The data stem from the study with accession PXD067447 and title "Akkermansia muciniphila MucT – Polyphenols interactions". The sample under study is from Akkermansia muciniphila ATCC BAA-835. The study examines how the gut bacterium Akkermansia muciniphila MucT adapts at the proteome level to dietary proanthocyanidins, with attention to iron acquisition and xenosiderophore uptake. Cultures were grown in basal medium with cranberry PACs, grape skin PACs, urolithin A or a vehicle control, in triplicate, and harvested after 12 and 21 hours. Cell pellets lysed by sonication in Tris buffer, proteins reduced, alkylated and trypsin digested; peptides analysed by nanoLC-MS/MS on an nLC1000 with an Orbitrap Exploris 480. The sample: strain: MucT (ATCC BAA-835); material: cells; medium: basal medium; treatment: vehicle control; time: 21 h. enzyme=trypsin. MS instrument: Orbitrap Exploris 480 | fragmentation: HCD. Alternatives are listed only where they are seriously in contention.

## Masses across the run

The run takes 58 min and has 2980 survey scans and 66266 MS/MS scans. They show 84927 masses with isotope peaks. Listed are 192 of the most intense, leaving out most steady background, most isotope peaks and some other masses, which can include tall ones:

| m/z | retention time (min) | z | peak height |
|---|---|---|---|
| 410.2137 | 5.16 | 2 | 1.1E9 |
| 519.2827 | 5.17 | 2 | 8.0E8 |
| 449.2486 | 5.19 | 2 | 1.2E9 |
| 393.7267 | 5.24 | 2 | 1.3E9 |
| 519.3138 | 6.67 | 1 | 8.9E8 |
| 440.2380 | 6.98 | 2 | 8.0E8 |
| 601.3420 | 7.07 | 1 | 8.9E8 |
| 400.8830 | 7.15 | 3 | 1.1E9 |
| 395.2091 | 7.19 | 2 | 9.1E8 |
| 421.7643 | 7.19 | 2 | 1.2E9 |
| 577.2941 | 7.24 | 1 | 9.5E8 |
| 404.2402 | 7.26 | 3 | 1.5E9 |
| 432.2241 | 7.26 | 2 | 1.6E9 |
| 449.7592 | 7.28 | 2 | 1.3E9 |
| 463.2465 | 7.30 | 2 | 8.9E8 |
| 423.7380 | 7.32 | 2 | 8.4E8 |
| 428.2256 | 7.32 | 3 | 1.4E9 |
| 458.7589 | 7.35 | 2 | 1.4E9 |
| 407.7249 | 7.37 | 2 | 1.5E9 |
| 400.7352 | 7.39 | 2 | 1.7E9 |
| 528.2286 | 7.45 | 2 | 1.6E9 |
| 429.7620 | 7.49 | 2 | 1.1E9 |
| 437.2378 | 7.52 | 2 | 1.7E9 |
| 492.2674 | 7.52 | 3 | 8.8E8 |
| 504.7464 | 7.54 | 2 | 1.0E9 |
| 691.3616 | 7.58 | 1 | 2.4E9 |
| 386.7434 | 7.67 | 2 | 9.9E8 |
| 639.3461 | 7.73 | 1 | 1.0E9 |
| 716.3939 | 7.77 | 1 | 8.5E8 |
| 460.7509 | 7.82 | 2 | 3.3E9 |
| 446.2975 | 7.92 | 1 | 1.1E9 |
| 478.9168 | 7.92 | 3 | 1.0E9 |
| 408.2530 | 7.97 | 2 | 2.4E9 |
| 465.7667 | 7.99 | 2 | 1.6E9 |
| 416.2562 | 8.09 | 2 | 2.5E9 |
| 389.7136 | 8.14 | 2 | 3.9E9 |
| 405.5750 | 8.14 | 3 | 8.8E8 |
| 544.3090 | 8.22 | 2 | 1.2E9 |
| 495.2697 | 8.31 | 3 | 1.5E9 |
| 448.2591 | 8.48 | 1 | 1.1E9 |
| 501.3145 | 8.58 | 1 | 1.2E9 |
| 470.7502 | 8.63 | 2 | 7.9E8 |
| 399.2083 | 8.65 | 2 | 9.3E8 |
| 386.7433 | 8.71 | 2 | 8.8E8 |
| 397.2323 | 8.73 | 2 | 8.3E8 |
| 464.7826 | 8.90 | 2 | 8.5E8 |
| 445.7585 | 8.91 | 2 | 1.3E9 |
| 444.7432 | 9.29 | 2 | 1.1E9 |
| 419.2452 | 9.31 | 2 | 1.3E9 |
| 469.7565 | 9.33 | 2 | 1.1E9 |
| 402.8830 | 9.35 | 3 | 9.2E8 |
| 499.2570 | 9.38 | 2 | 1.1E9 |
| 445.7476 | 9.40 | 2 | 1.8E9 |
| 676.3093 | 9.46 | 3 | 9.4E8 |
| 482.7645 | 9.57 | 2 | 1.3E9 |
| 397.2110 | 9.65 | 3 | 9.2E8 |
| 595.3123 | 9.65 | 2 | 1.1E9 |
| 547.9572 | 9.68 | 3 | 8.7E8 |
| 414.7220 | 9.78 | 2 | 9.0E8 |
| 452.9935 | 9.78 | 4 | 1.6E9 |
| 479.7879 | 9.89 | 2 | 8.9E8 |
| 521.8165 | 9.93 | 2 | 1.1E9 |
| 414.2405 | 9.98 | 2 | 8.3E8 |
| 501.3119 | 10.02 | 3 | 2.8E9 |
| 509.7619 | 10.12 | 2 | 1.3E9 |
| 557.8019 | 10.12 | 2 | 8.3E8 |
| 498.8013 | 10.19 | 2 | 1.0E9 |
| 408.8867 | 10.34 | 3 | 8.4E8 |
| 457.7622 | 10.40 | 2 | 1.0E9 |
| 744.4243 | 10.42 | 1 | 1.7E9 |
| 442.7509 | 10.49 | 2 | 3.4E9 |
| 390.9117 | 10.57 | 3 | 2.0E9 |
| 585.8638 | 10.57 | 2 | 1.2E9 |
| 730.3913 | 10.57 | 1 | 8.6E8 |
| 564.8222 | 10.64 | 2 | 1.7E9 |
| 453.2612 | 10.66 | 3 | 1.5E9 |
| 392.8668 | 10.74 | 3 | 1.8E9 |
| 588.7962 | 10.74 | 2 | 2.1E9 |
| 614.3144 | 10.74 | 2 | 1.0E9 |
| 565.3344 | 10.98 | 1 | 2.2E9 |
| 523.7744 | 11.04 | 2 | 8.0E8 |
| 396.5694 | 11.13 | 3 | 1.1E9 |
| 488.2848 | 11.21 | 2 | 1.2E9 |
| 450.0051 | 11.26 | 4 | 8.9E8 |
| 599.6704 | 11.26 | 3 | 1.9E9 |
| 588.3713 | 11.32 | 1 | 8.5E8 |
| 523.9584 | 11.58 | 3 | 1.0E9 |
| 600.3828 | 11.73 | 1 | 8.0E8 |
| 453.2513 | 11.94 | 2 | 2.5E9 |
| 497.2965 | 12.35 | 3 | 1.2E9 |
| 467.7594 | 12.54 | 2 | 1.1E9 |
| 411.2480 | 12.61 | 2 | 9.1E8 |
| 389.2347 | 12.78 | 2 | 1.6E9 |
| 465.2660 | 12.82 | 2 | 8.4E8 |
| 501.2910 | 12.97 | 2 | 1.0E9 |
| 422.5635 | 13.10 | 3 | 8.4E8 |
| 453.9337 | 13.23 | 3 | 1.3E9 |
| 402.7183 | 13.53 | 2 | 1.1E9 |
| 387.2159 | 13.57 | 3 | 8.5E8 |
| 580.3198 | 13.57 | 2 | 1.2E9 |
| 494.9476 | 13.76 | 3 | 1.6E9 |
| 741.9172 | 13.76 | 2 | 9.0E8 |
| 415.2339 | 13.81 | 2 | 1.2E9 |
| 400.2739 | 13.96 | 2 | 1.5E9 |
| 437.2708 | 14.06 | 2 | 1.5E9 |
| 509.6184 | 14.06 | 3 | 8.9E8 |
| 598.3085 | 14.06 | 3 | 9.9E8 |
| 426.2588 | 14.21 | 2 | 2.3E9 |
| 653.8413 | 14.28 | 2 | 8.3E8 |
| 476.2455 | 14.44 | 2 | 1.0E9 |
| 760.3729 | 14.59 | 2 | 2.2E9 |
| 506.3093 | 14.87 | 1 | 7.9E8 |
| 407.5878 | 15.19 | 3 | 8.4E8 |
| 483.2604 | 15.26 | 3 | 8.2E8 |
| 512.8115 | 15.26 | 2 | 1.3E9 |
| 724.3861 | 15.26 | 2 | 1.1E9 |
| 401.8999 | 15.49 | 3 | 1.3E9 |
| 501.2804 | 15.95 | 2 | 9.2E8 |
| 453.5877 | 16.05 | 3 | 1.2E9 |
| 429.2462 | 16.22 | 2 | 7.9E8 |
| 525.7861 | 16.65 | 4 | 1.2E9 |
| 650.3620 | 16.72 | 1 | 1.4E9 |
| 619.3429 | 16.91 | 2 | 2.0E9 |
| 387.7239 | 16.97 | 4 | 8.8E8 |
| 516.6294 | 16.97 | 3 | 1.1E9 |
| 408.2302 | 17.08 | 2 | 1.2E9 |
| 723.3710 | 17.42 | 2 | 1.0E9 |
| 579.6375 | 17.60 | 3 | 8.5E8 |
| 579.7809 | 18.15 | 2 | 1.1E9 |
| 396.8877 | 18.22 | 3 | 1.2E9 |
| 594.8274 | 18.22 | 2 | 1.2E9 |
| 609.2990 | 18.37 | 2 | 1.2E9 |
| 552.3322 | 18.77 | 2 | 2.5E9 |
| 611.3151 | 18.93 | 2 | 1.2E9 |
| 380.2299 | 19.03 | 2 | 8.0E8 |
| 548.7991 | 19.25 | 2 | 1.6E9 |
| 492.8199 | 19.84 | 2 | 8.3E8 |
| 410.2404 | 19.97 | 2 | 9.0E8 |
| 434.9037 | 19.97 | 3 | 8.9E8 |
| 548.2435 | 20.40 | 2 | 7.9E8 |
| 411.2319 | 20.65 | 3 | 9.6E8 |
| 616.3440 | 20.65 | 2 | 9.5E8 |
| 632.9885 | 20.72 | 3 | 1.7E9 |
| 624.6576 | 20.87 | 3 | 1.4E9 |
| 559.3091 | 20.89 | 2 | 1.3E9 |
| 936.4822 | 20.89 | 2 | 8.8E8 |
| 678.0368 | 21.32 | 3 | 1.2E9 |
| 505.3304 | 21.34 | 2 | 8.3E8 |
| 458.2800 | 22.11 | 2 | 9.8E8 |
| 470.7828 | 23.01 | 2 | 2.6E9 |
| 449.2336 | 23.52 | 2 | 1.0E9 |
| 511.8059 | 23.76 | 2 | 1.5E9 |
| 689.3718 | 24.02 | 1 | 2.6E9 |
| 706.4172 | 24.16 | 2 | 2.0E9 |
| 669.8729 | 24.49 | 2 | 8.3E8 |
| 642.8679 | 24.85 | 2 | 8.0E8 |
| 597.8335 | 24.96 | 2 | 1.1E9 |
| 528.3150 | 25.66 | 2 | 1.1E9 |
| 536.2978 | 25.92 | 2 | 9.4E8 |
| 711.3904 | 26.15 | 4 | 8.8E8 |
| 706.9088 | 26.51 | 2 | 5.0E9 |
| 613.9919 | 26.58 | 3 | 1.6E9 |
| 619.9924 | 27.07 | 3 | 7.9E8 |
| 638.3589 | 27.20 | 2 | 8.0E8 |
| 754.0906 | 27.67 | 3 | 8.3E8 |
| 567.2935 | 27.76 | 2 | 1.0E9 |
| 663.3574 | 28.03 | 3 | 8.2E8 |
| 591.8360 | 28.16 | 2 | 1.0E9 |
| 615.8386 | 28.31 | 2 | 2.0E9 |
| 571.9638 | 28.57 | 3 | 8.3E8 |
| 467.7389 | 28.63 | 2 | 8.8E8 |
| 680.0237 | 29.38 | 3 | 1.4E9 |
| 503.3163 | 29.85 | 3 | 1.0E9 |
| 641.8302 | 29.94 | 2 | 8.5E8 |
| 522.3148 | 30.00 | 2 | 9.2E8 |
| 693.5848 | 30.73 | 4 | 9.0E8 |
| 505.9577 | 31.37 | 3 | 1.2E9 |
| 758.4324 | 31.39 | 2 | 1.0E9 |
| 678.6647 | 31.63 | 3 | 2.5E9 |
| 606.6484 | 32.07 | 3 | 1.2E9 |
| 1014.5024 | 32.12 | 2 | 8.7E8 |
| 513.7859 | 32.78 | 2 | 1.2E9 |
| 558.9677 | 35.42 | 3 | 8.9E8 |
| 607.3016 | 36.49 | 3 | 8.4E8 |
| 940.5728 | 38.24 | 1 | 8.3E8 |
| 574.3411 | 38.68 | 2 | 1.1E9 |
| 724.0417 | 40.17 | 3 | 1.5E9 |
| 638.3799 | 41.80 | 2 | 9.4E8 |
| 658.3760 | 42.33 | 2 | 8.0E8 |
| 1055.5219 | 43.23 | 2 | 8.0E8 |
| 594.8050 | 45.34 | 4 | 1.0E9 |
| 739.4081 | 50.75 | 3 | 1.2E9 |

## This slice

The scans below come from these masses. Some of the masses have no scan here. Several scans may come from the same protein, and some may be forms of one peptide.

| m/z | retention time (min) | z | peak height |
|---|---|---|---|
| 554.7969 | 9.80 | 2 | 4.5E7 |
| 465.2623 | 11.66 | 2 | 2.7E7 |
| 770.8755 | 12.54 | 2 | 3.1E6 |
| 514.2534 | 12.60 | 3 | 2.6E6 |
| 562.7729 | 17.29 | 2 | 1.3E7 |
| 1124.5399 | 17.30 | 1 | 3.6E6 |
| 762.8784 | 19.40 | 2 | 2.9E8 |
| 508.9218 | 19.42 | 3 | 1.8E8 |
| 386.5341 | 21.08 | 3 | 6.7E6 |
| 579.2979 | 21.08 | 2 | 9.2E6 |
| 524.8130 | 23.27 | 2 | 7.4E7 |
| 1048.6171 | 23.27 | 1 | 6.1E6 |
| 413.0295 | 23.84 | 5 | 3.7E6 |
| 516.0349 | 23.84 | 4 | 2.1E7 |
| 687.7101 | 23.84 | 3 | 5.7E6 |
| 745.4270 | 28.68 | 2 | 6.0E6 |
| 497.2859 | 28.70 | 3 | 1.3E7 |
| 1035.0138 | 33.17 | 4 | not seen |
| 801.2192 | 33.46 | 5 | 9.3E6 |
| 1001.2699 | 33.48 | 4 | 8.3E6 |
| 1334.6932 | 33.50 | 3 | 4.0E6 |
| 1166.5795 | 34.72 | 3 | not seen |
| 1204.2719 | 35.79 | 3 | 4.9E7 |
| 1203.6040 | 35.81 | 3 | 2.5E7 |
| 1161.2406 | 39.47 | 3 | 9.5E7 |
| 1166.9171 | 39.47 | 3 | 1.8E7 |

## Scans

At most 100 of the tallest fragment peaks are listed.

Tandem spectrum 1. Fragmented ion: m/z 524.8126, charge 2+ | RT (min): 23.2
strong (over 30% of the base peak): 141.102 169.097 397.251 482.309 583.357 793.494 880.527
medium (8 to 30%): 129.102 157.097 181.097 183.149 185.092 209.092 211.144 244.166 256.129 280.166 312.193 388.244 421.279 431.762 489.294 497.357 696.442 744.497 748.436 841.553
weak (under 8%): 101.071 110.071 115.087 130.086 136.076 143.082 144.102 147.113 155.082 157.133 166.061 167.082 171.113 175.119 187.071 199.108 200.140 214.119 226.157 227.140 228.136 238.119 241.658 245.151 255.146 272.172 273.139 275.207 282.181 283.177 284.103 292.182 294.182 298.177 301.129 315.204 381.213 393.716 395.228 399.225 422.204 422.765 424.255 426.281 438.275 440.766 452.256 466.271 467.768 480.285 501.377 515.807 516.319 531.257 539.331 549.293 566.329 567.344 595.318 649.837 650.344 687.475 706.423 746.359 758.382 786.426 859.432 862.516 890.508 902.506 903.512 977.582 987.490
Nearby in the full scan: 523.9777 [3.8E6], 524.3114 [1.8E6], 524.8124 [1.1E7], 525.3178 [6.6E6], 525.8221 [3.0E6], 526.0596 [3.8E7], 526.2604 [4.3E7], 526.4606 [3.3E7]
Candidates, best first:
  APSPLTPLPR: very high
From: Lipolytic protein G-D-S-L family (Amuc_0022, B2UL80)
Explained peaks: 141.102 a2, 157.097 int(PS-CO), 167.082 int(PS-H2O), 169.097 b2, 171.113 int(TP-CO), 175.119 y1, 181.097 int(TP-H2O), 183.149 int(PL-CO), 185.092 int(PS), 199.108 int(TP), 211.144 int(PL), 228.136 a3, 238.119 b3-H2O, 255.146 y2-NH3, 256.129 b3, 272.172 y2, 280.166 int(SPL-H2O), 283.177 y5-H2O^2, 292.182 y5^2, 294.182 int(PLT-H2O), 298.177 int(SPL), 312.193 int(PLT), 388.244 y7-H2O^2, 395.228 int(PSPL), 397.251 y7^2, 399.225 int(SPLT), 431.762 y8-H2O^2, 438.275 a5, 440.766 y8^2, 466.271 b5, 480.285 y9-H2O^2, 482.309 y4, 489.294 y9^2, 515.807 precursor-H2O^2, 566.329 y5-NH3, 583.357 y5, 696.442 y6, 793.494 y7, 862.516 y8-H2O, 880.527 y8, 977.582 y9

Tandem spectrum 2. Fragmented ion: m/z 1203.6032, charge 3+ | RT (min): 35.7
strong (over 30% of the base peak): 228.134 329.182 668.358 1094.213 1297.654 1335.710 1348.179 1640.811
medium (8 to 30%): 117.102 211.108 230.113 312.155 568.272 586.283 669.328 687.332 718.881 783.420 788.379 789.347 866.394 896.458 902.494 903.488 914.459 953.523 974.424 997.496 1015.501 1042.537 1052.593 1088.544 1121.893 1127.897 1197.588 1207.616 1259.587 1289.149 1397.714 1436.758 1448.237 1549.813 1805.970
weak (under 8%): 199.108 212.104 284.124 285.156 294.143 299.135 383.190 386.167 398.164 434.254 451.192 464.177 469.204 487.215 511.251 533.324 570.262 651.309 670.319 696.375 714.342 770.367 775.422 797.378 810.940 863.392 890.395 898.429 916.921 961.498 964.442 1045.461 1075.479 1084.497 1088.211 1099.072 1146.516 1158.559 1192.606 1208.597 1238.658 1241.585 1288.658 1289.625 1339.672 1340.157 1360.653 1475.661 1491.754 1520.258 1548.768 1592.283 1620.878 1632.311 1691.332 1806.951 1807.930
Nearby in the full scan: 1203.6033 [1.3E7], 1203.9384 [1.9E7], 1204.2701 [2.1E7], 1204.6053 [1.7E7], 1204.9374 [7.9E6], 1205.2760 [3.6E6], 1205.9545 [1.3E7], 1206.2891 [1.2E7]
Candidates, best first:
  VQTPSGGSTVTPNGEIYDGQALTPGEVGISYVMRK: very high
From: Prepilin-type N-terminal cleavage/methylation domain-containing protein (Amuc_0394, B2UNC1)
Explained peaks: 199.108 int(TP), 211.108 b2-NH3, 212.104 int(PN), 228.134 b2, 230.113 int(QT), 284.124 int(PGE), 299.135 int(PSGG), 312.155 b3-NH3, 329.182 b3, 383.190 int(PGEV), 386.167 int(PSGGS), 398.164 int(PNGE), 434.254 y3, 464.177 int(YDGQ), 487.215 int(PSGGST), 511.251 int(PNGEI), 533.324 y4, 668.358 y12^2, 714.342 b8, 718.881 y13^2, 775.422 y14^2, 783.420 y6, 797.378 b9-H2O, 810.940 y15^2, 903.488 y17^2, 914.459 b10, 953.523 y8, 997.496 b11-H2O, 1015.501 b11, 1042.537 y19^2, 1052.593 y9, 1094.213 y32^3, 1099.072 y20^2, 1127.897 y33^3, 1197.588 precursor-H2O^3, 1208.597 b13-H2O, 1238.658 y11, 1297.654 y24^2, 1335.710 y12, 1339.672 y25-NH3^2, 1348.179 y25^2, 1397.714 y26^2, 1436.758 y13, 1448.237 y27^2, 1491.754 y28^2, 1520.258 y29^2, 1548.768 y30^2, 1592.283 y31^2, 1620.878 y15, 1632.311 y32-NH3^2, 1640.811 y32^2, 1691.332 y33^2, 1805.970 y17

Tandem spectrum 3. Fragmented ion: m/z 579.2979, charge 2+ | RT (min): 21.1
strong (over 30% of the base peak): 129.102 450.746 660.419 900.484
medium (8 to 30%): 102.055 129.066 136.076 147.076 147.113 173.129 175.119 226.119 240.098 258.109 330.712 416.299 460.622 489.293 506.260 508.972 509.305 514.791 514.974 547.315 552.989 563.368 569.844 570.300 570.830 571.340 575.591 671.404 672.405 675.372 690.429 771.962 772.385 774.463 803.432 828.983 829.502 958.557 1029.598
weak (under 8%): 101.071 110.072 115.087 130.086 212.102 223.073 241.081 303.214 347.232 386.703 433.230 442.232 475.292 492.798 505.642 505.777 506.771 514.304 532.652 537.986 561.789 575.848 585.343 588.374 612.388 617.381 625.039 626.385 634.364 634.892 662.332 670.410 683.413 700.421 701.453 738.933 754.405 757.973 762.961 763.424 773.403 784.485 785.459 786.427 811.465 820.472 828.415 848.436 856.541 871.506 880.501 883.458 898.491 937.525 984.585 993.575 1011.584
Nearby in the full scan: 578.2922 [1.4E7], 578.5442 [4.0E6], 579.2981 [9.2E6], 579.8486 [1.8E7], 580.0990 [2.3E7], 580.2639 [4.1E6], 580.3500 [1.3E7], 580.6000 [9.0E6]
Candidates, best first:
  EQPQWWRK: very high
From: Lipolytic protein G-D-S-L family (Amuc_0022, B2UL80)
Explained peaks: 101.071 Imm-Q, 102.055 a1, 129.102 y1-H2O, 130.086 y1-NH3, 147.113 y1, 240.098 b2-H2O, 241.081 b2-NH3, 258.109 b2, 303.214 y2, 442.232 y6-NH3^2, 450.746 y6^2, 489.293 y3, 506.260 y7-NH3^2, 675.372 y4, 803.432 y5, 883.458 y6-NH3, 900.484 y6
Probable co-eluting peptide: KAEQLLQSLK (2+), giving 347.232 y3, 588.374 y5, 683.413 b6, 701.453 y6, 811.465 b7, 958.557 y8, 1011.584 b9, 1029.598 y9

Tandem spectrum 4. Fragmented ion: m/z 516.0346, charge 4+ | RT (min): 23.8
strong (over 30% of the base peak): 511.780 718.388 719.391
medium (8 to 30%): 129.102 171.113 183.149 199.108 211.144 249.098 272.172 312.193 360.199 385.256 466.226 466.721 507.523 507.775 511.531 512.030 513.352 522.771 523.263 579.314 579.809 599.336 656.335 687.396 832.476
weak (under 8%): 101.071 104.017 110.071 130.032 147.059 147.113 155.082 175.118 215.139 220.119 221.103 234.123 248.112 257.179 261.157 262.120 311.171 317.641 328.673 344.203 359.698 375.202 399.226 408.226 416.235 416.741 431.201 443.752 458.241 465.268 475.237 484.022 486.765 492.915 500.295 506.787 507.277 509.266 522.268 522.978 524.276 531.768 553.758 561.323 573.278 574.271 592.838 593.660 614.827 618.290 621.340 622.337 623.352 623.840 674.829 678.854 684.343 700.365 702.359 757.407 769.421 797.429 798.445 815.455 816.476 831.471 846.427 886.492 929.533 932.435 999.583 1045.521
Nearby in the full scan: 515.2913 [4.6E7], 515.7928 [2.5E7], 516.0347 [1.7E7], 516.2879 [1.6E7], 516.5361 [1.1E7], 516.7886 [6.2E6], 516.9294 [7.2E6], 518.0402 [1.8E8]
Candidates, best first:
  QHNDRINAILAQC[Propionamide]KLPR: high
From: Lipolytic protein G-D-S-L family (Amuc_0022, B2UL80)
Explained peaks: 101.071 a1, 110.071 Imm-H, 175.118 y1, 183.149 int(LP-CO), 211.144 int(LP), 248.112 b2-H2O, 249.098 b2-NH3, 257.179 y4^2, 272.172 y2, 317.641 b5-NH3^2, 344.203 y5^2, 385.256 y3, 408.226 y6^2, 416.235 int(C[Propionamide]KL), 431.201 b7-NH3^2, 443.752 y7^2, 466.226 b8-H2O^2, 466.721 b8-NH3^2, 475.237 b8^2, 484.022 y16^4, 500.295 y8^2, 511.531 precursor-H2O^4, 511.780 precursor-NH3^4, 512.030 precursor-NH3^4 iso1, 513.352 y4, 522.771 b9-H2O^2, 522.978 y13^3, 523.263 b9-NH3^2, 531.768 b9^2, 561.323 y14^3, 579.314 b10-H2O^2, 579.809 b10-NH3^2, 599.336 y15^3, 614.827 b11-H2O^2, 623.840 b11^2, 678.854 b12-H2O^2, 687.396 y5, 815.455 y6, 832.476 y14-H2O^2, 886.492 y7, 932.435 b8-NH3, 999.583 y8, 1045.521 b9-NH3

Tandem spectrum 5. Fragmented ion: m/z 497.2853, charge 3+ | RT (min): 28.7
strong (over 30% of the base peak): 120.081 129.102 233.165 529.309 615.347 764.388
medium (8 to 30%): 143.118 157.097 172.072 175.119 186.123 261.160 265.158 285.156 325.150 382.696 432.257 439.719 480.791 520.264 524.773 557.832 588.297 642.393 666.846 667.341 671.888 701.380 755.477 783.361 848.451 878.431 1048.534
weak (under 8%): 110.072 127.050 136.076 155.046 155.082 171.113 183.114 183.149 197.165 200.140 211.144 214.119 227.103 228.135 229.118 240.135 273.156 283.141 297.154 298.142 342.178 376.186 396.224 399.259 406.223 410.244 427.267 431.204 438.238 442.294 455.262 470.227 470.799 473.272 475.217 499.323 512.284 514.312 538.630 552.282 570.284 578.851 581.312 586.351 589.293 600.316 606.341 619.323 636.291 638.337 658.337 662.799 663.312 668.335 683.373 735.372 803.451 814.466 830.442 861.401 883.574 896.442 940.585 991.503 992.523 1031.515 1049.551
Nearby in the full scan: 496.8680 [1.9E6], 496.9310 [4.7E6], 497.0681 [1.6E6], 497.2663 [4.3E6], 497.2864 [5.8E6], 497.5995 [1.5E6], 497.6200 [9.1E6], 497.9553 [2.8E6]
Candidates, best first:
  FLDSSGKLLPGISR: very high
From: Lipolytic protein G-D-S-L family (Amuc_0022, B2UL80)
Explained peaks: 120.081 Imm-F, 143.118 int(GI-CO), 155.082 int(PG), 171.113 int(GI), 175.119 y1, 183.149 int(LP-CO), 186.123 int(GK), 211.144 int(LP), 229.118 int(LD), 233.165 a2, 261.160 b2, 265.158 y5^2, 273.156 int(SGK), 376.186 b3, 432.257 y4, 442.294 y8^2, 470.799 y9^2, 512.284 y5-NH3, 514.312 y10^2, 529.309 y5, 557.832 y11^2, 606.341 b12-NH3^2, 615.347 y12^2, 642.393 y6, 671.888 y13^2, 735.372 b7, 755.477 y7, 830.442 b8-H2O, 848.451 b8, 883.574 y8, 940.585 y9
Probable co-eluting peptide: GVGNLGLNPFNCKR (3+), giving 157.097 b2, 214.119 b3, 406.223 y3, 520.264 y4, 764.388 y6, 878.431 y7, 1048.534 y9

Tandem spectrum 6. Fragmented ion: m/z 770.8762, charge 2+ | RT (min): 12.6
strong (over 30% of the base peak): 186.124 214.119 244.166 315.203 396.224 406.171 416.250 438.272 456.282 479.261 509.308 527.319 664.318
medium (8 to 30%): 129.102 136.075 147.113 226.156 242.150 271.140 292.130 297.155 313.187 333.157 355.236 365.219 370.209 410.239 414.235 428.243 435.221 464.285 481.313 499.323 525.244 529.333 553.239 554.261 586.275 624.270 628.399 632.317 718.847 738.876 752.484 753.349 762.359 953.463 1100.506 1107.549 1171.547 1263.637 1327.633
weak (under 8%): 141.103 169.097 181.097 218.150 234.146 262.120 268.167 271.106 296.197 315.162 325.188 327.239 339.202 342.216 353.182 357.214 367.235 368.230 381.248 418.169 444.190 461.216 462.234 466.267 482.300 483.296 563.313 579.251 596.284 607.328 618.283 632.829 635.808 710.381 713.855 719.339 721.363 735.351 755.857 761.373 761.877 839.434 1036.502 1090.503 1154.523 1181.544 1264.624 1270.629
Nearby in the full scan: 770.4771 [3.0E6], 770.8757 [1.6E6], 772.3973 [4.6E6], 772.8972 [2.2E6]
Candidates, best first:
  NVGVAM[Oxidation]NEFKSNSK: very high
From: Prepilin-type N-terminal cleavage/methylation domain-containing protein (Amuc_0394, B2UNC1)
Explained peaks: 129.102 y1-H2O, 147.113 y1, 186.124 a2, 214.119 b2, 234.146 y2, 271.140 b3, 342.216 a4, 353.182 b4-NH3, 370.209 b4, 435.221 y4, 563.313 y5, 586.275 y10^2, 632.317 y12-CH4SO^2, 635.808 y11^2, 664.318 y12^2, 710.381 y6, 713.855 y13^2, 738.876 precursor-CH4SO^2, 761.877 precursor-H2O^2, 762.359 precursor-NH3^2, 839.434 y7, 953.463 y8, 1036.502 y9-CH4SO, 1100.506 y9, 1107.549 y10-CH4SO, 1154.523 y10-NH3, 1171.547 y10, 1263.637 y12-CH4SO, 1270.629 y11, 1327.633 y12

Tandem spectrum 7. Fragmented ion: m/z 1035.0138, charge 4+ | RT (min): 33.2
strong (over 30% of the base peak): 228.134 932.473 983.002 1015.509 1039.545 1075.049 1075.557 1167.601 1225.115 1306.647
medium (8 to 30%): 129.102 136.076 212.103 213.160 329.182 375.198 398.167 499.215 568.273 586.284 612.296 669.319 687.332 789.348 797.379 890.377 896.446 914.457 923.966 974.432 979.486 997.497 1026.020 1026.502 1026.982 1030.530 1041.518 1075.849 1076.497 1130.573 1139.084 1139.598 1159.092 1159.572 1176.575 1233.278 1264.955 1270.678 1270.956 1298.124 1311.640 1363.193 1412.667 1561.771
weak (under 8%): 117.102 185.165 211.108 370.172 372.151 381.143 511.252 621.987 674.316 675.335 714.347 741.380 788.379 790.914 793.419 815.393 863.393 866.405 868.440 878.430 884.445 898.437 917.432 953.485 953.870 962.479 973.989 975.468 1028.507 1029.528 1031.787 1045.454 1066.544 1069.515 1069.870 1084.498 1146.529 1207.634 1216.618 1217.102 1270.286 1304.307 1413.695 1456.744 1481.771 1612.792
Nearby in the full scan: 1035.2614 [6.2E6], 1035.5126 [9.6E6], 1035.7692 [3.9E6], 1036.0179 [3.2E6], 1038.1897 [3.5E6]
Relative to scan 2, this peptide measures about 528.24 Da heavier. Recurring here: that scan's b2, b3, b8, b10 and b11. Moved by the same mass, divided by the ion's charge: scan 2's y3 to 962.479 (y8 here), y6 to 1311.640 (y11 here), y8 to 1481.771 (y13 here), y12^2 to 932.473 (y17^2 here), y13^2 to 983.002 (y18^2 here).
Candidates, best first:
  VQTPSGGSTVTPNGEIYDGQALTPGEVGISYVMRKGDNNK: very high
From: Prepilin-type N-terminal cleavage/methylation domain-containing protein (Amuc_0394, B2UNC1)
Explained peaks: 129.102 y1-H2O, 136.076 Imm-Y, 211.108 b2-NH3, 212.103 int(PN), 228.134 b2, 329.182 b3, 370.172 int(TPNG), 372.151 int(DGQA), 375.198 y3, 398.167 int(PNGE), 511.252 int(PNGEI), 621.987 y17^3, 674.316 int(PNGEIY), 675.335 y6, 714.347 b8, 741.380 y13^2, 790.914 y14^2, 797.379 b9-H2O, 815.393 b9, 896.446 b10-H2O, 914.457 b10, 923.966 y17-NH3^2, 932.473 y17^2, 962.479 y8, 973.989 y18-H2O^2, 983.002 y18^2, 997.497 b11-H2O, 1015.509 b11, 1030.530 y19-H2O^2, 1039.545 y19^2, 1041.518 y29^3, 1066.544 y20-NH3^2, 1075.049 y20^2, 1075.557 y20^2 iso1, 1130.573 y21-NH3^2, 1139.084 y21^2, 1159.092 y22-NH3^2, 1167.601 y22^2, 1216.618 b36^3, 1225.115 y23^2, 1270.286 y37^3, 1298.124 y24-NH3^2, 1306.647 y24^2, 1311.640 y11, 1363.193 y25^2, 1412.667 b15, 1481.771 y13, 1561.771 y29^2

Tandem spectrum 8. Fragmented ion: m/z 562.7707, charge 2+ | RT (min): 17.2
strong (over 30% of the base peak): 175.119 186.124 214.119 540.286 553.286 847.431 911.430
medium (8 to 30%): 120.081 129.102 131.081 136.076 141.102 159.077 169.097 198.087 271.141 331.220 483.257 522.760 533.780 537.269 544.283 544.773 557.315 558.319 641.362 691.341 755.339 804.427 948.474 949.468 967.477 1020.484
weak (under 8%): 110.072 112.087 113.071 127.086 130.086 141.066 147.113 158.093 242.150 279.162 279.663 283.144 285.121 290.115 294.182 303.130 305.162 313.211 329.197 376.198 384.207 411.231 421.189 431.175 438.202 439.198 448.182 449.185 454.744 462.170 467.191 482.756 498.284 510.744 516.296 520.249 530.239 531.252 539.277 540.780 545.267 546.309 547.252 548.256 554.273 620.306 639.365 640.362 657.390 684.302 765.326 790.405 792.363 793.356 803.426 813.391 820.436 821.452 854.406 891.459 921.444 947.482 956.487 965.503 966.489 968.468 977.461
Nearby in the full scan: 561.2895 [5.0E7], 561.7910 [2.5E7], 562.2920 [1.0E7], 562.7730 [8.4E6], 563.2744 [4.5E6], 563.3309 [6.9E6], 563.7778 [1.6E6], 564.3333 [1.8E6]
Relative to scan 6, this peptide measures about 416.21 Da lighter. Recurring here: scan 6's b2, b3 and y1. Moved by the same mass: that scan's y9 to 684.302 (y5 here), y10 to 755.339 (y6 here), y11 to 854.406 (y7 here), y12 to 911.430 (y8 here).
Candidates, best first:
  NVGVAM[Oxidation]NEFK: high
From: Prepilin-type N-terminal cleavage/methylation domain-containing protein (Amuc_0394, B2UNC1)
Explained peaks: 120.081 Imm-F, 129.102 y1-H2O, 130.086 y1-NH3, 147.113 y1, 186.124 a2, 214.119 b2, 271.141 b3, 294.182 y2, 537.269 y4, 620.306 y5-CH4SO, 684.302 y5, 691.341 y6-CH4SO, 755.339 y6, 790.405 y7-CH4SO, 847.431 y8-CH4SO, 854.406 y7, 911.430 y8

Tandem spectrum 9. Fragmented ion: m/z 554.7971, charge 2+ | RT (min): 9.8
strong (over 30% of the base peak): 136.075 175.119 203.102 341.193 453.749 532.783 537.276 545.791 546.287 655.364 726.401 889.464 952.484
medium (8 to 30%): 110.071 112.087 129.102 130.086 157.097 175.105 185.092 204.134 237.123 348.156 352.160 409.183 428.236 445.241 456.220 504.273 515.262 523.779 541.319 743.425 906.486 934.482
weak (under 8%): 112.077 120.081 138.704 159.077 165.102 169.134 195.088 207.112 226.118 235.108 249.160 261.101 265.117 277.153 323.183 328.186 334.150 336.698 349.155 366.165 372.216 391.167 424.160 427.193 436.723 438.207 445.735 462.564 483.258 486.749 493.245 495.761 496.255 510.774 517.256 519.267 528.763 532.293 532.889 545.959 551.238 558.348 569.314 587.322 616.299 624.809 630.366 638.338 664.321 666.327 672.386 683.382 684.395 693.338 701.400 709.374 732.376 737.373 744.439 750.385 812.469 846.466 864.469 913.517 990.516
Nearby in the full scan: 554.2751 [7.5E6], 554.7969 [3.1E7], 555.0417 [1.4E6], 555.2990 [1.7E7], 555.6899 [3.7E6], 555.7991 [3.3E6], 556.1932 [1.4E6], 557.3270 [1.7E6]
Candidates, best first:
  TTYANINRR: very high
From: Lipolytic protein G-D-S-L family (Amuc_0022, B2UL80)
Explained peaks: 112.087 Imm-R-NH3, 136.075 Imm-Y, 175.105 a2, 175.119 y1, 185.092 b2-H2O, 203.102 b2, 207.112 int(YA-CO), 235.108 int(YA), 237.123 int(TY-CO), 265.117 int(TY), 328.186 y5-NH3^2, 336.698 y5^2, 348.156 b3-H2O, 366.165 b3, 372.216 y6^2, 428.236 y3-NH3, 445.241 y7-NH3^2, 453.749 y7^2, 495.761 y8-NH3^2, 504.273 y8^2, 541.319 y4-NH3, 545.791 precursor-H2O^2, 546.287 precursor-NH3^2, 551.238 b5, 558.348 y4, 655.364 y5-NH3, 664.321 b6, 672.386 y5, 726.401 y6-NH3, 743.425 y6, 889.464 y7-NH3, 906.486 y7, 934.482 b8, 990.516 y8-NH3

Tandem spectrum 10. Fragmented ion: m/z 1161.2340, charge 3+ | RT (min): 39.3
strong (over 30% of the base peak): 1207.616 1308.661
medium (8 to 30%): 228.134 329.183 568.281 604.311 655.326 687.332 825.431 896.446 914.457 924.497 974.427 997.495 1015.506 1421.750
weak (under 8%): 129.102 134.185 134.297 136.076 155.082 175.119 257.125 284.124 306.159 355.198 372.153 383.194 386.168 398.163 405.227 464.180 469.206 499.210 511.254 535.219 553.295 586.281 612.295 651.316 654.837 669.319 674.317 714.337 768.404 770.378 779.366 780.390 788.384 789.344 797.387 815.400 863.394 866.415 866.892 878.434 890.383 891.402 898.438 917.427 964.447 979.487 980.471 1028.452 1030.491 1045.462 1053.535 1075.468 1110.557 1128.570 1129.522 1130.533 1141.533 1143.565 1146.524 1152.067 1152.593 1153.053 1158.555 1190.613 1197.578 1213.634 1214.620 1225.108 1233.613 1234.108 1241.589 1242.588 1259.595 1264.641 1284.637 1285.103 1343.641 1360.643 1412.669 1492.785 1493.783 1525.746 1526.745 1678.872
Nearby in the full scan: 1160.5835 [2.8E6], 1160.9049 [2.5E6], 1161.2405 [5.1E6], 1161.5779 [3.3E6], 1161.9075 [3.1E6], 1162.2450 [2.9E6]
Candidates, best first:
  VQTPSGGSTVTPNGEIYDGQALTPGEVGISYVMR picked at isotope +1: high
From: Prepilin-type N-terminal cleavage/methylation domain-containing protein (Amuc_0394, B2UNC1)
Explained peaks: 136.076 Imm-Y, 155.082 int(PG), 175.119 y1, 228.134 b2, 257.125 int(GQA), 284.124 int(PGE), 306.159 y2, 329.183 b3, 372.153 int(DGQA), 383.194 int(PGEV), 386.168 int(PSGGS), 405.227 y3, 464.180 int(YDGQ), 511.254 int(PNGEI), 553.295 int(PGEVGI), 568.281 y4, 604.311 y11^2, 654.837 y12^2, 655.326 y5, 674.317 int(PNGEIY), 714.337 b8, 768.404 y6, 797.387 b9-H2O, 815.400 b9, 825.431 y7, 896.446 b10-H2O, 914.457 b10, 924.497 y8, 997.495 b11-H2O, 1015.506 b11, 1053.535 y9, 1110.557 y10, 1207.616 y11, 1225.108 y23-NH3^2, 1233.613 y23^2, 1234.108 y23^2 iso1, 1308.661 y12, 1412.669 b15, 1421.750 y13, 1492.785 y14, 1493.783 y14 iso1, 1525.746 b16, 1526.745 b16 iso1

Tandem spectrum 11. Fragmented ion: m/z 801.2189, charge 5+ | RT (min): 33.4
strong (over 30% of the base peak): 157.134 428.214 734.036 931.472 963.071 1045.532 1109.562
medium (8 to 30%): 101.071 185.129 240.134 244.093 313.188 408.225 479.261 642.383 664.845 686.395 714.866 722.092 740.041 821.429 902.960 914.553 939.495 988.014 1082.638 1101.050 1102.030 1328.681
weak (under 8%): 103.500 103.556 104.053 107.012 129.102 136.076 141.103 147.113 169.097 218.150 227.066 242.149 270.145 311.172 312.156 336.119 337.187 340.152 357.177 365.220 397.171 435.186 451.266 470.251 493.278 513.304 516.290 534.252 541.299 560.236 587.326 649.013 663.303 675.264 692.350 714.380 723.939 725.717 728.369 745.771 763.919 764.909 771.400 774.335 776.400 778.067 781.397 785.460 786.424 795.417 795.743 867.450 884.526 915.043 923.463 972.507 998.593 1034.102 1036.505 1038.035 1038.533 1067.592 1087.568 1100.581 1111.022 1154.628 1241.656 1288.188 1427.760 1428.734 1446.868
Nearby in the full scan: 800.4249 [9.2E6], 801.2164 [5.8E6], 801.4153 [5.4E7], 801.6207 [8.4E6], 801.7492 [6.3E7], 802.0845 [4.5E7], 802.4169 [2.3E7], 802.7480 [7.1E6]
Candidates, best first:
  KGDNNKKVGIGSSVGEYPLMVTSVLPGEDGSTVVAGNAVR: high
From: Prepilin-type N-terminal cleavage/methylation domain-containing protein (Amuc_0394, B2UNC1)
Explained peaks: 104.053 Imm-M, 136.076 Imm-Y, 169.097 b2-NH3, 516.290 y5, 587.326 y6, 686.395 y7, 692.350 b20^3, 714.866 y15^2, 771.400 y16^2, 785.460 y8, 867.450 b17^2, 972.507 b19^2, 1038.035 b20^2, 1038.533 b20^2 iso1, 1087.568 b21^2, 1428.734 y15
Probable co-eluting peptide: AIQDIGYDVVSSSKPYSVQFAK (3+), giving 147.113 y1, 185.129 b2, 218.150 y2, 313.188 b3, 365.220 y3, 428.214 b4, 493.278 y4, 541.299 b5, 939.495 y8, 1067.592 y9, 1154.628 y10, 1241.656 y11, 1328.681 y12, 1427.760 y13

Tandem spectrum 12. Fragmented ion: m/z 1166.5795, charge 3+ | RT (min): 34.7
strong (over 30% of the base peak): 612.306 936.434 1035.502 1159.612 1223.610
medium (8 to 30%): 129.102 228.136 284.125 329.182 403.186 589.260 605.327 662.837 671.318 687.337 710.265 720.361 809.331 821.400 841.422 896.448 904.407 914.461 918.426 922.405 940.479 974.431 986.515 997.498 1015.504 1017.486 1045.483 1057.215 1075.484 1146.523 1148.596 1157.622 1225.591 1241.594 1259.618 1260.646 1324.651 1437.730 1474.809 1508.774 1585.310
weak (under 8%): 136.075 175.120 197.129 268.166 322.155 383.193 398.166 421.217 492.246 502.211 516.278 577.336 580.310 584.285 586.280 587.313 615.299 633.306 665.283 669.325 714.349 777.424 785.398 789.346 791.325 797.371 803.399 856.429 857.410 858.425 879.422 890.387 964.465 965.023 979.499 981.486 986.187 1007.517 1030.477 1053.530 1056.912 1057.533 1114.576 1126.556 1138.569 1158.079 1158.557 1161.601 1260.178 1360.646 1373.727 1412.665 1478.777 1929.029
Candidates, best first:
  VQTPSGGSTVTPNGEIYDGQALTPGEVGISYVM[Oxidation]R picked at isotope +1: moderate
  VQTPSGGSTVTPDGEIYDGKALTPGEVGISYVM[Oxidation]R: very low
From: Prepilin-type N-terminal cleavage/methylation domain-containing protein (Amuc_0394, B2UNC1), if the peptide is right
Explained peaks, assuming the first: 136.075 Imm-Y, 175.120 y1, 228.136 b2, 284.125 int(PGE), 322.155 y2, 329.182 b3, 383.193 int(PGEV), 398.166 int(PNGE), 421.217 y3, 580.310 y11-CH4SO^2, 584.285 y4, 612.306 y11^2, 662.837 y12^2, 671.318 y5, 714.349 b8, 777.424 y7-CH4SO, 797.371 b9-H2O, 841.422 y7, 896.448 b10-H2O, 914.461 b10, 940.479 y8, 997.498 b11-H2O, 1015.504 b11, 1126.556 y10, 1159.612 y11-CH4SO, 1223.610 y11, 1241.594 y23^2, 1324.651 y12, 1412.665 b15, 1437.730 y13, 1508.774 y14

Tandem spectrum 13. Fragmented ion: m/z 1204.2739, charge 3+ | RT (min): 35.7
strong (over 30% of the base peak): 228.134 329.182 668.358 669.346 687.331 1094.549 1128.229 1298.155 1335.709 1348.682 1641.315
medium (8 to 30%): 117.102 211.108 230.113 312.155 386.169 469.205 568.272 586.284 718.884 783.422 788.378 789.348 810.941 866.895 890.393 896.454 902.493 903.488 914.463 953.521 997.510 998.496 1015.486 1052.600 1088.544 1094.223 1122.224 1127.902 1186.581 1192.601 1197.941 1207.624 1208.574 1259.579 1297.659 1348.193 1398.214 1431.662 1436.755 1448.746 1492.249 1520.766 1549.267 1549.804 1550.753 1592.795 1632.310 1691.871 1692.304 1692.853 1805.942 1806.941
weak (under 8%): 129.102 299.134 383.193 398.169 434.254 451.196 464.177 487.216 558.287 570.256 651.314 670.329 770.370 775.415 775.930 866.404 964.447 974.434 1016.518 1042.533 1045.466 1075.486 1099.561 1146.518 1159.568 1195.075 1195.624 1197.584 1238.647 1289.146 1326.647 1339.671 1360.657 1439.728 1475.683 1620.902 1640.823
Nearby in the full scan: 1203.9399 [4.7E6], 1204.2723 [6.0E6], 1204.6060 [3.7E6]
Candidates, best first:
  VQTPSGGSTVTPDGEIYDGKALTPGEVGISYVMRK picked at isotope +1: very high
From: a variant or close relative of Prepilin-type N-terminal cleavage/methylation domain-containing protein (Amuc_0394, B2UNC1)
Explained peaks: 129.102 y1-H2O, 211.108 b2-NH3, 228.134 b2, 230.113 int(QT), 299.134 int(PSGG), 312.155 b3-NH3, 329.182 b3, 383.193 int(PGEV), 386.169 int(PSGGS), 434.254 y3, 487.216 int(PSGGST), 668.358 y12^2, 718.884 y13^2, 775.415 y14^2, 783.422 y6, 810.941 y15^2, 896.454 b10-H2O, 903.488 y17^2, 914.463 b10, 953.521 y8, 1042.533 y19^2, 1052.600 y9, 1094.549 b12-H2O, 1128.229 y33^3, 1186.581 b24^2, 1197.941 precursor-H2O^3, 1238.647 y11, 1289.146 y24-H2O^2, 1298.155 y24^2, 1335.709 y12, 1339.671 y25-H2O^2, 1348.682 y25^2, 1398.214 y26^2, 1436.755 y13, 1439.728 y27-H2O^2, 1448.746 y27^2, 1492.249 y28^2, 1520.766 y29^2, 1549.267 y30^2, 1592.795 y31^2, 1632.310 y32-H2O^2, 1641.315 y32^2

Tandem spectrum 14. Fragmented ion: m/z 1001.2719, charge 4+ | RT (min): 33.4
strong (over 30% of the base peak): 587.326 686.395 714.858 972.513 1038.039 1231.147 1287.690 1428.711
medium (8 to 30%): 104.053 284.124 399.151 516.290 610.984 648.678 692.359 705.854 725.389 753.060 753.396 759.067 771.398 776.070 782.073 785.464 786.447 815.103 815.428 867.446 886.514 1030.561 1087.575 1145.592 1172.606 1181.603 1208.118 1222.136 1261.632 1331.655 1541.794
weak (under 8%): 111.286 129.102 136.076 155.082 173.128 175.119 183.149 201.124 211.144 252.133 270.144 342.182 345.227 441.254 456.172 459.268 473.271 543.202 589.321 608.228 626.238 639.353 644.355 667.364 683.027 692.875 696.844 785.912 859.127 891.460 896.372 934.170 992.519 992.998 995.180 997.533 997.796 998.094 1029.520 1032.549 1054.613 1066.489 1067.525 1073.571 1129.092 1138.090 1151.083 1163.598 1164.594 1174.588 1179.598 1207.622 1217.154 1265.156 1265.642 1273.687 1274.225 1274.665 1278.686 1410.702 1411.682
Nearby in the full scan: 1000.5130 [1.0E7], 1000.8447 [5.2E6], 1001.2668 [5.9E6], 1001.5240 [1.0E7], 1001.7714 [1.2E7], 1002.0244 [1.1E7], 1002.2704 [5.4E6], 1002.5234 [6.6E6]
The same neutral mass as scan 11, in a different charge state and at about the same time. Recurring here: scan 11's b21^2, y5, y6, y7, y8, y15, y15^2 and y16^2.
Candidates, best first:
  KGDNNKKVGIGSSVGEYPLMVTSVLPGEDGSTVVAGNAVR: very high
From: Prepilin-type N-terminal cleavage/methylation domain-containing protein (Amuc_0394, B2UNC1)
Explained peaks: 104.053 Imm-M, 136.076 Imm-Y, 155.082 int(PG), 173.128 int(VT-CO), 175.119 y1, 183.149 int(PL-CO), 201.124 int(VT), 211.144 int(PL), 284.124 b3-NH3, 342.182 int(PLM), 345.227 y3, 399.151 int(PGED), 441.254 y4-H2O, 456.172 int(PGEDG), 459.268 y4, 516.290 y5, 543.202 int(PGEDGS), 587.326 y6, 610.984 b18^3, 648.678 b19^3, 686.395 y7, 692.359 b20^3, 692.875 b14^2, 705.854 y15-H2O^2, 714.858 y15^2, 725.389 b21^3, 759.067 b22^3, 771.398 y16^2, 785.464 y8, 785.912 b16^2, 867.446 b17^2, 886.514 y9, 972.513 b19^2, 1029.520 b20-NH3^2, 1030.561 y11, 1038.039 b20^2, 1054.613 b10, 1087.575 b21^2, 1129.092 b22-H2O^2, 1138.090 b22^2, 1145.592 y12, 1172.606 b23-H2O^2, 1181.603 b23^2, 1207.622 y24-H2O^2, 1208.118 y24-NH3^2, 1222.136 b24-H2O^2, 1231.147 b24^2, 1278.686 b25-H2O^2, 1287.690 b25^2, 1331.655 y14, 1410.702 y15-H2O, 1411.682 y15-NH3, 1428.711 y15, 1541.794 y16

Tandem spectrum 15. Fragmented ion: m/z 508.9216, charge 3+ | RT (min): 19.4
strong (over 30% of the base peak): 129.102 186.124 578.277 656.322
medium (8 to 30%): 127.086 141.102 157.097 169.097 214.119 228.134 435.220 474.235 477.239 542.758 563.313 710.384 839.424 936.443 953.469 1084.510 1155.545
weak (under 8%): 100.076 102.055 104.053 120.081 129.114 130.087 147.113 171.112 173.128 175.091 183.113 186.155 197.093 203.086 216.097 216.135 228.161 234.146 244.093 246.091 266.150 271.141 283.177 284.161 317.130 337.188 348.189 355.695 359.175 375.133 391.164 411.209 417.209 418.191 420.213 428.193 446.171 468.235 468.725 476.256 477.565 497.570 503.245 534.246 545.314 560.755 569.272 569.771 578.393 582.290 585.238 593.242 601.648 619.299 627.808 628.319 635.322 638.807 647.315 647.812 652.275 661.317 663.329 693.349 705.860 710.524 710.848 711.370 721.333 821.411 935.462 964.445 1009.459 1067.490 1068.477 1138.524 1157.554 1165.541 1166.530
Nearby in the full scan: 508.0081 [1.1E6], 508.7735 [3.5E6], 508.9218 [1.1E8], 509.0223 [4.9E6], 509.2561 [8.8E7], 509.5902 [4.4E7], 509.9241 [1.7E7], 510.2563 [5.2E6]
Compared with scan 6, this peptide measures about 15.99 Da lighter. Shared peaks include that scan's b3, y1, y2, y4, y5, y6, y7 and y8. Moved by the same mass, divided by the ion's charge: scan 6's y9 to 1084.510, y10 to 1155.545, y10^2 to 578.277, y11^2 to 627.808, y12^2 to 656.322.
Candidates, best first:
  NVGVAMNEFKSNSK: very high
From: Prepilin-type N-terminal cleavage/methylation domain-containing protein (Amuc_0394, B2UNC1)
Explained peaks: 102.055 Imm-E, 104.053 Imm-M, 120.081 Imm-F, 129.102 y1-H2O, 130.087 y1-NH3, 147.113 y1, 157.097 int(VG), 171.112 int(VA), 175.091 int(AM-CO), 186.124 a2, 197.093 b2-NH3, 203.086 int(AM), 214.119 b2, 216.097 int(NE-CO), 216.135 y2-H2O, 228.134 int(GVA), 234.146 y2, 244.093 int(NE), 246.091 int(MN), 271.141 b3, 317.130 int(AMN), 348.189 y3, 355.695 y6^2, 359.175 int(GVAM), 375.133 int(MNE), 391.164 int(NEF), 411.209 y7-H2O^2, 417.209 y4-H2O, 418.191 y4-NH3, 420.213 y7^2, 435.220 y4, 446.171 int(AMNE), 468.235 y8-H2O^2, 468.725 y8-NH3^2, 477.239 y8^2, 503.245 precursor-NH3^3, 534.246 y9-NH3^2, 542.758 y9^2, 563.313 y5, 569.272 y10-H2O^2, 578.277 y10^2, 619.299 y11-NH3^2, 627.808 y11^2, 647.315 y12-H2O^2, 647.812 y12-NH3^2, 656.322 y12^2, 705.860 y13^2, 710.384 y6, 821.411 y7-H2O, 839.424 y7, 935.462 y8-H2O, 936.443 y8-NH3, 953.469 y8, 1067.490 y9-NH3, 1084.510 y9, 1138.524 y10-NH3, 1155.545 y10

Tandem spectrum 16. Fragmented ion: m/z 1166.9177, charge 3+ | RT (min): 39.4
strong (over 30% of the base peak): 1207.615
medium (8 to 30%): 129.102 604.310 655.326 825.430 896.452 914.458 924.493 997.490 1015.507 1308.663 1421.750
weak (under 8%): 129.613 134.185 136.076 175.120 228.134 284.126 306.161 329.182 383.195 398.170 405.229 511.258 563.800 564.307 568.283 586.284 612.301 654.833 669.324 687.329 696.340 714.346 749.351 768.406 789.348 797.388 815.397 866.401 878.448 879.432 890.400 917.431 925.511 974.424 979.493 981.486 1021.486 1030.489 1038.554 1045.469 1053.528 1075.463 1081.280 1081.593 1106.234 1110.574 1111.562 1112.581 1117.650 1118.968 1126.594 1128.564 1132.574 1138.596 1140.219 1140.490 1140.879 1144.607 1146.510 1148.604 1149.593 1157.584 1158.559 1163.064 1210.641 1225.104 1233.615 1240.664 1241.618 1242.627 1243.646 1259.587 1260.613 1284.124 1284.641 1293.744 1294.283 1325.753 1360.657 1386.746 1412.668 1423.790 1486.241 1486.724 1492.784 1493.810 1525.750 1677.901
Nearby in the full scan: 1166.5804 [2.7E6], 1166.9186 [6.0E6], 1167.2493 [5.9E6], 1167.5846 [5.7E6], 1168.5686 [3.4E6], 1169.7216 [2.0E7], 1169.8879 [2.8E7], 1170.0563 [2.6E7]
Candidates, best first:
  VQTPSGGSTVTP[Oxidation]NGEIYDGQALTPGEVGISYVMR picked at isotope +2: high
From: Prepilin-type N-terminal cleavage/methylation domain-containing protein (Amuc_0394, B2UNC1)
Explained peaks: 136.076 Imm-Y, 175.120 y1, 228.134 b2, 284.126 int(PGE), 306.161 y2, 329.182 b3, 383.195 int(PGEV), 405.229 y3, 604.310 y11^2, 654.833 y12^2, 655.326 y5, 696.340 b8-H2O, 714.346 b8, 768.406 y6, 797.388 b9-H2O, 815.397 b9, 825.430 y7, 896.452 b10-H2O, 914.458 b10, 924.493 y8, 997.490 b11-H2O, 1015.507 b11, 1053.528 y9, 1110.574 y10, 1128.564 b12, 1207.615 y11, 1241.618 y23^2, 1308.663 y12, 1421.750 y13, 1492.784 y14

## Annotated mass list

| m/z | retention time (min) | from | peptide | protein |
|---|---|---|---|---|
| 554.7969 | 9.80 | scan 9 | TTYANINRR | Lipolytic protein G-D-S-L family (B2UL80) |
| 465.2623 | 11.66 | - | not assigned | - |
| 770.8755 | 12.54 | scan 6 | NVGVAM[Oxidation]NEFKSNSK | Prepilin-type N-terminal cleavage/methylation domain-containing protein (B2UNC1) |
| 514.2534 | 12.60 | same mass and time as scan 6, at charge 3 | NVGVAM[Oxidation]NEFKSNSK | Prepilin-type N-terminal cleavage/methylation domain-containing protein (B2UNC1) |
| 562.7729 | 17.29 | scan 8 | NVGVAM[Oxidation]NEFK | Prepilin-type N-terminal cleavage/methylation domain-containing protein (B2UNC1) |
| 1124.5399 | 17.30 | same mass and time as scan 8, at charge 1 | NVGVAM[Oxidation]NEFK | Prepilin-type N-terminal cleavage/methylation domain-containing protein (B2UNC1) |
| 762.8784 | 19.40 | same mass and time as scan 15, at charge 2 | NVGVAMNEFKSNSK | Prepilin-type N-terminal cleavage/methylation domain-containing protein (B2UNC1) |
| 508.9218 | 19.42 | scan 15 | NVGVAMNEFKSNSK | Prepilin-type N-terminal cleavage/methylation domain-containing protein (B2UNC1) |
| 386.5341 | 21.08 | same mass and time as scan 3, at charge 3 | EQPQWWRK | Lipolytic protein G-D-S-L family (B2UL80) |
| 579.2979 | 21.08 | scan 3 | EQPQWWRK | Lipolytic protein G-D-S-L family (B2UL80) |
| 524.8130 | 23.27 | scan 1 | APSPLTPLPR | Lipolytic protein G-D-S-L family (B2UL80) |
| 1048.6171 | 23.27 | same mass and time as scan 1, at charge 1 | APSPLTPLPR | Lipolytic protein G-D-S-L family (B2UL80) |
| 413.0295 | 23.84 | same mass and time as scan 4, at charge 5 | QHNDRINAILAQC[Propionamide]KLPR | Lipolytic protein G-D-S-L family (B2UL80) |
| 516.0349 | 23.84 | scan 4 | QHNDRINAILAQC[Propionamide]KLPR | Lipolytic protein G-D-S-L family (B2UL80) |
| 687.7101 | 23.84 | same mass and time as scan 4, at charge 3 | QHNDRINAILAQC[Propionamide]KLPR | Lipolytic protein G-D-S-L family (B2UL80) |
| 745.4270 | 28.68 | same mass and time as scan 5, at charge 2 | FLDSSGKLLPGISR | Lipolytic protein G-D-S-L family (B2UL80) |
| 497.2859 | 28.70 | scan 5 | FLDSSGKLLPGISR | Lipolytic protein G-D-S-L family (B2UL80) |
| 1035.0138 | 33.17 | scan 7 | VQTPSGGSTVTPNGEIYDGQALTPGEVGISYVMRKGDNNK | Prepilin-type N-terminal cleavage/methylation domain-containing protein (B2UNC1) |
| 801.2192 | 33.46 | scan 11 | KGDNNKKVGIGSSVGEYPLMVTSVLPGEDGSTVVAGNAVR | Prepilin-type N-terminal cleavage/methylation domain-containing protein (B2UNC1) |
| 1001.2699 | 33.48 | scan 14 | KGDNNKKVGIGSSVGEYPLMVTSVLPGEDGSTVVAGNAVR | Prepilin-type N-terminal cleavage/methylation domain-containing protein (B2UNC1) |
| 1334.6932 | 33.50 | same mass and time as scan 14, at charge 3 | KGDNNKKVGIGSSVGEYPLMVTSVLPGEDGSTVVAGNAVR | Prepilin-type N-terminal cleavage/methylation domain-containing protein (B2UNC1) |
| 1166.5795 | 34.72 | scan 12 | VQTPSGGSTVTPNGEIYDGQALTPGEVGISYVM[Oxidation]R picked at isotope +1 (uncertain) | Prepilin-type N-terminal cleavage/methylation domain-containing protein (B2UNC1), if the peptide is right |
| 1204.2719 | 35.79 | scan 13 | VQTPSGGSTVTPDGEIYDGKALTPGEVGISYVMRK picked at isotope +1 | a variant or close relative of Prepilin-type N-terminal cleavage/methylation domain-containing protein (B2UNC1) |
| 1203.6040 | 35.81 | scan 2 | VQTPSGGSTVTPNGEIYDGQALTPGEVGISYVMRK | Prepilin-type N-terminal cleavage/methylation domain-containing protein (B2UNC1) |
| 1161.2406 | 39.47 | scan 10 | VQTPSGGSTVTPNGEIYDGQALTPGEVGISYVMR picked at isotope +1 | Prepilin-type N-terminal cleavage/methylation domain-containing protein (B2UNC1) |
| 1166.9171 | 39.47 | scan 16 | VQTPSGGSTVTP[Oxidation]NGEIYDGQALTPGEVGISYVMR picked at isotope +2 | Prepilin-type N-terminal cleavage/methylation domain-containing protein (B2UNC1) |

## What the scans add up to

- Scans 1, 3, 4, 5 and 9: 5 peptides of Lipolytic protein G-D-S-L family (Amuc_0022, B2UL80). These scans cover residues 20-37 and 171-210 of its 236 residues.
- Scans 2, 6, 7, 8, 10, 11, 13, 14, 15 and 16: 7 peptides of Prepilin-type N-terminal cleavage/methylation domain-containing protein (Amuc_0394, B2UNC1) or of its close relatives. Scan 12 may belong here too.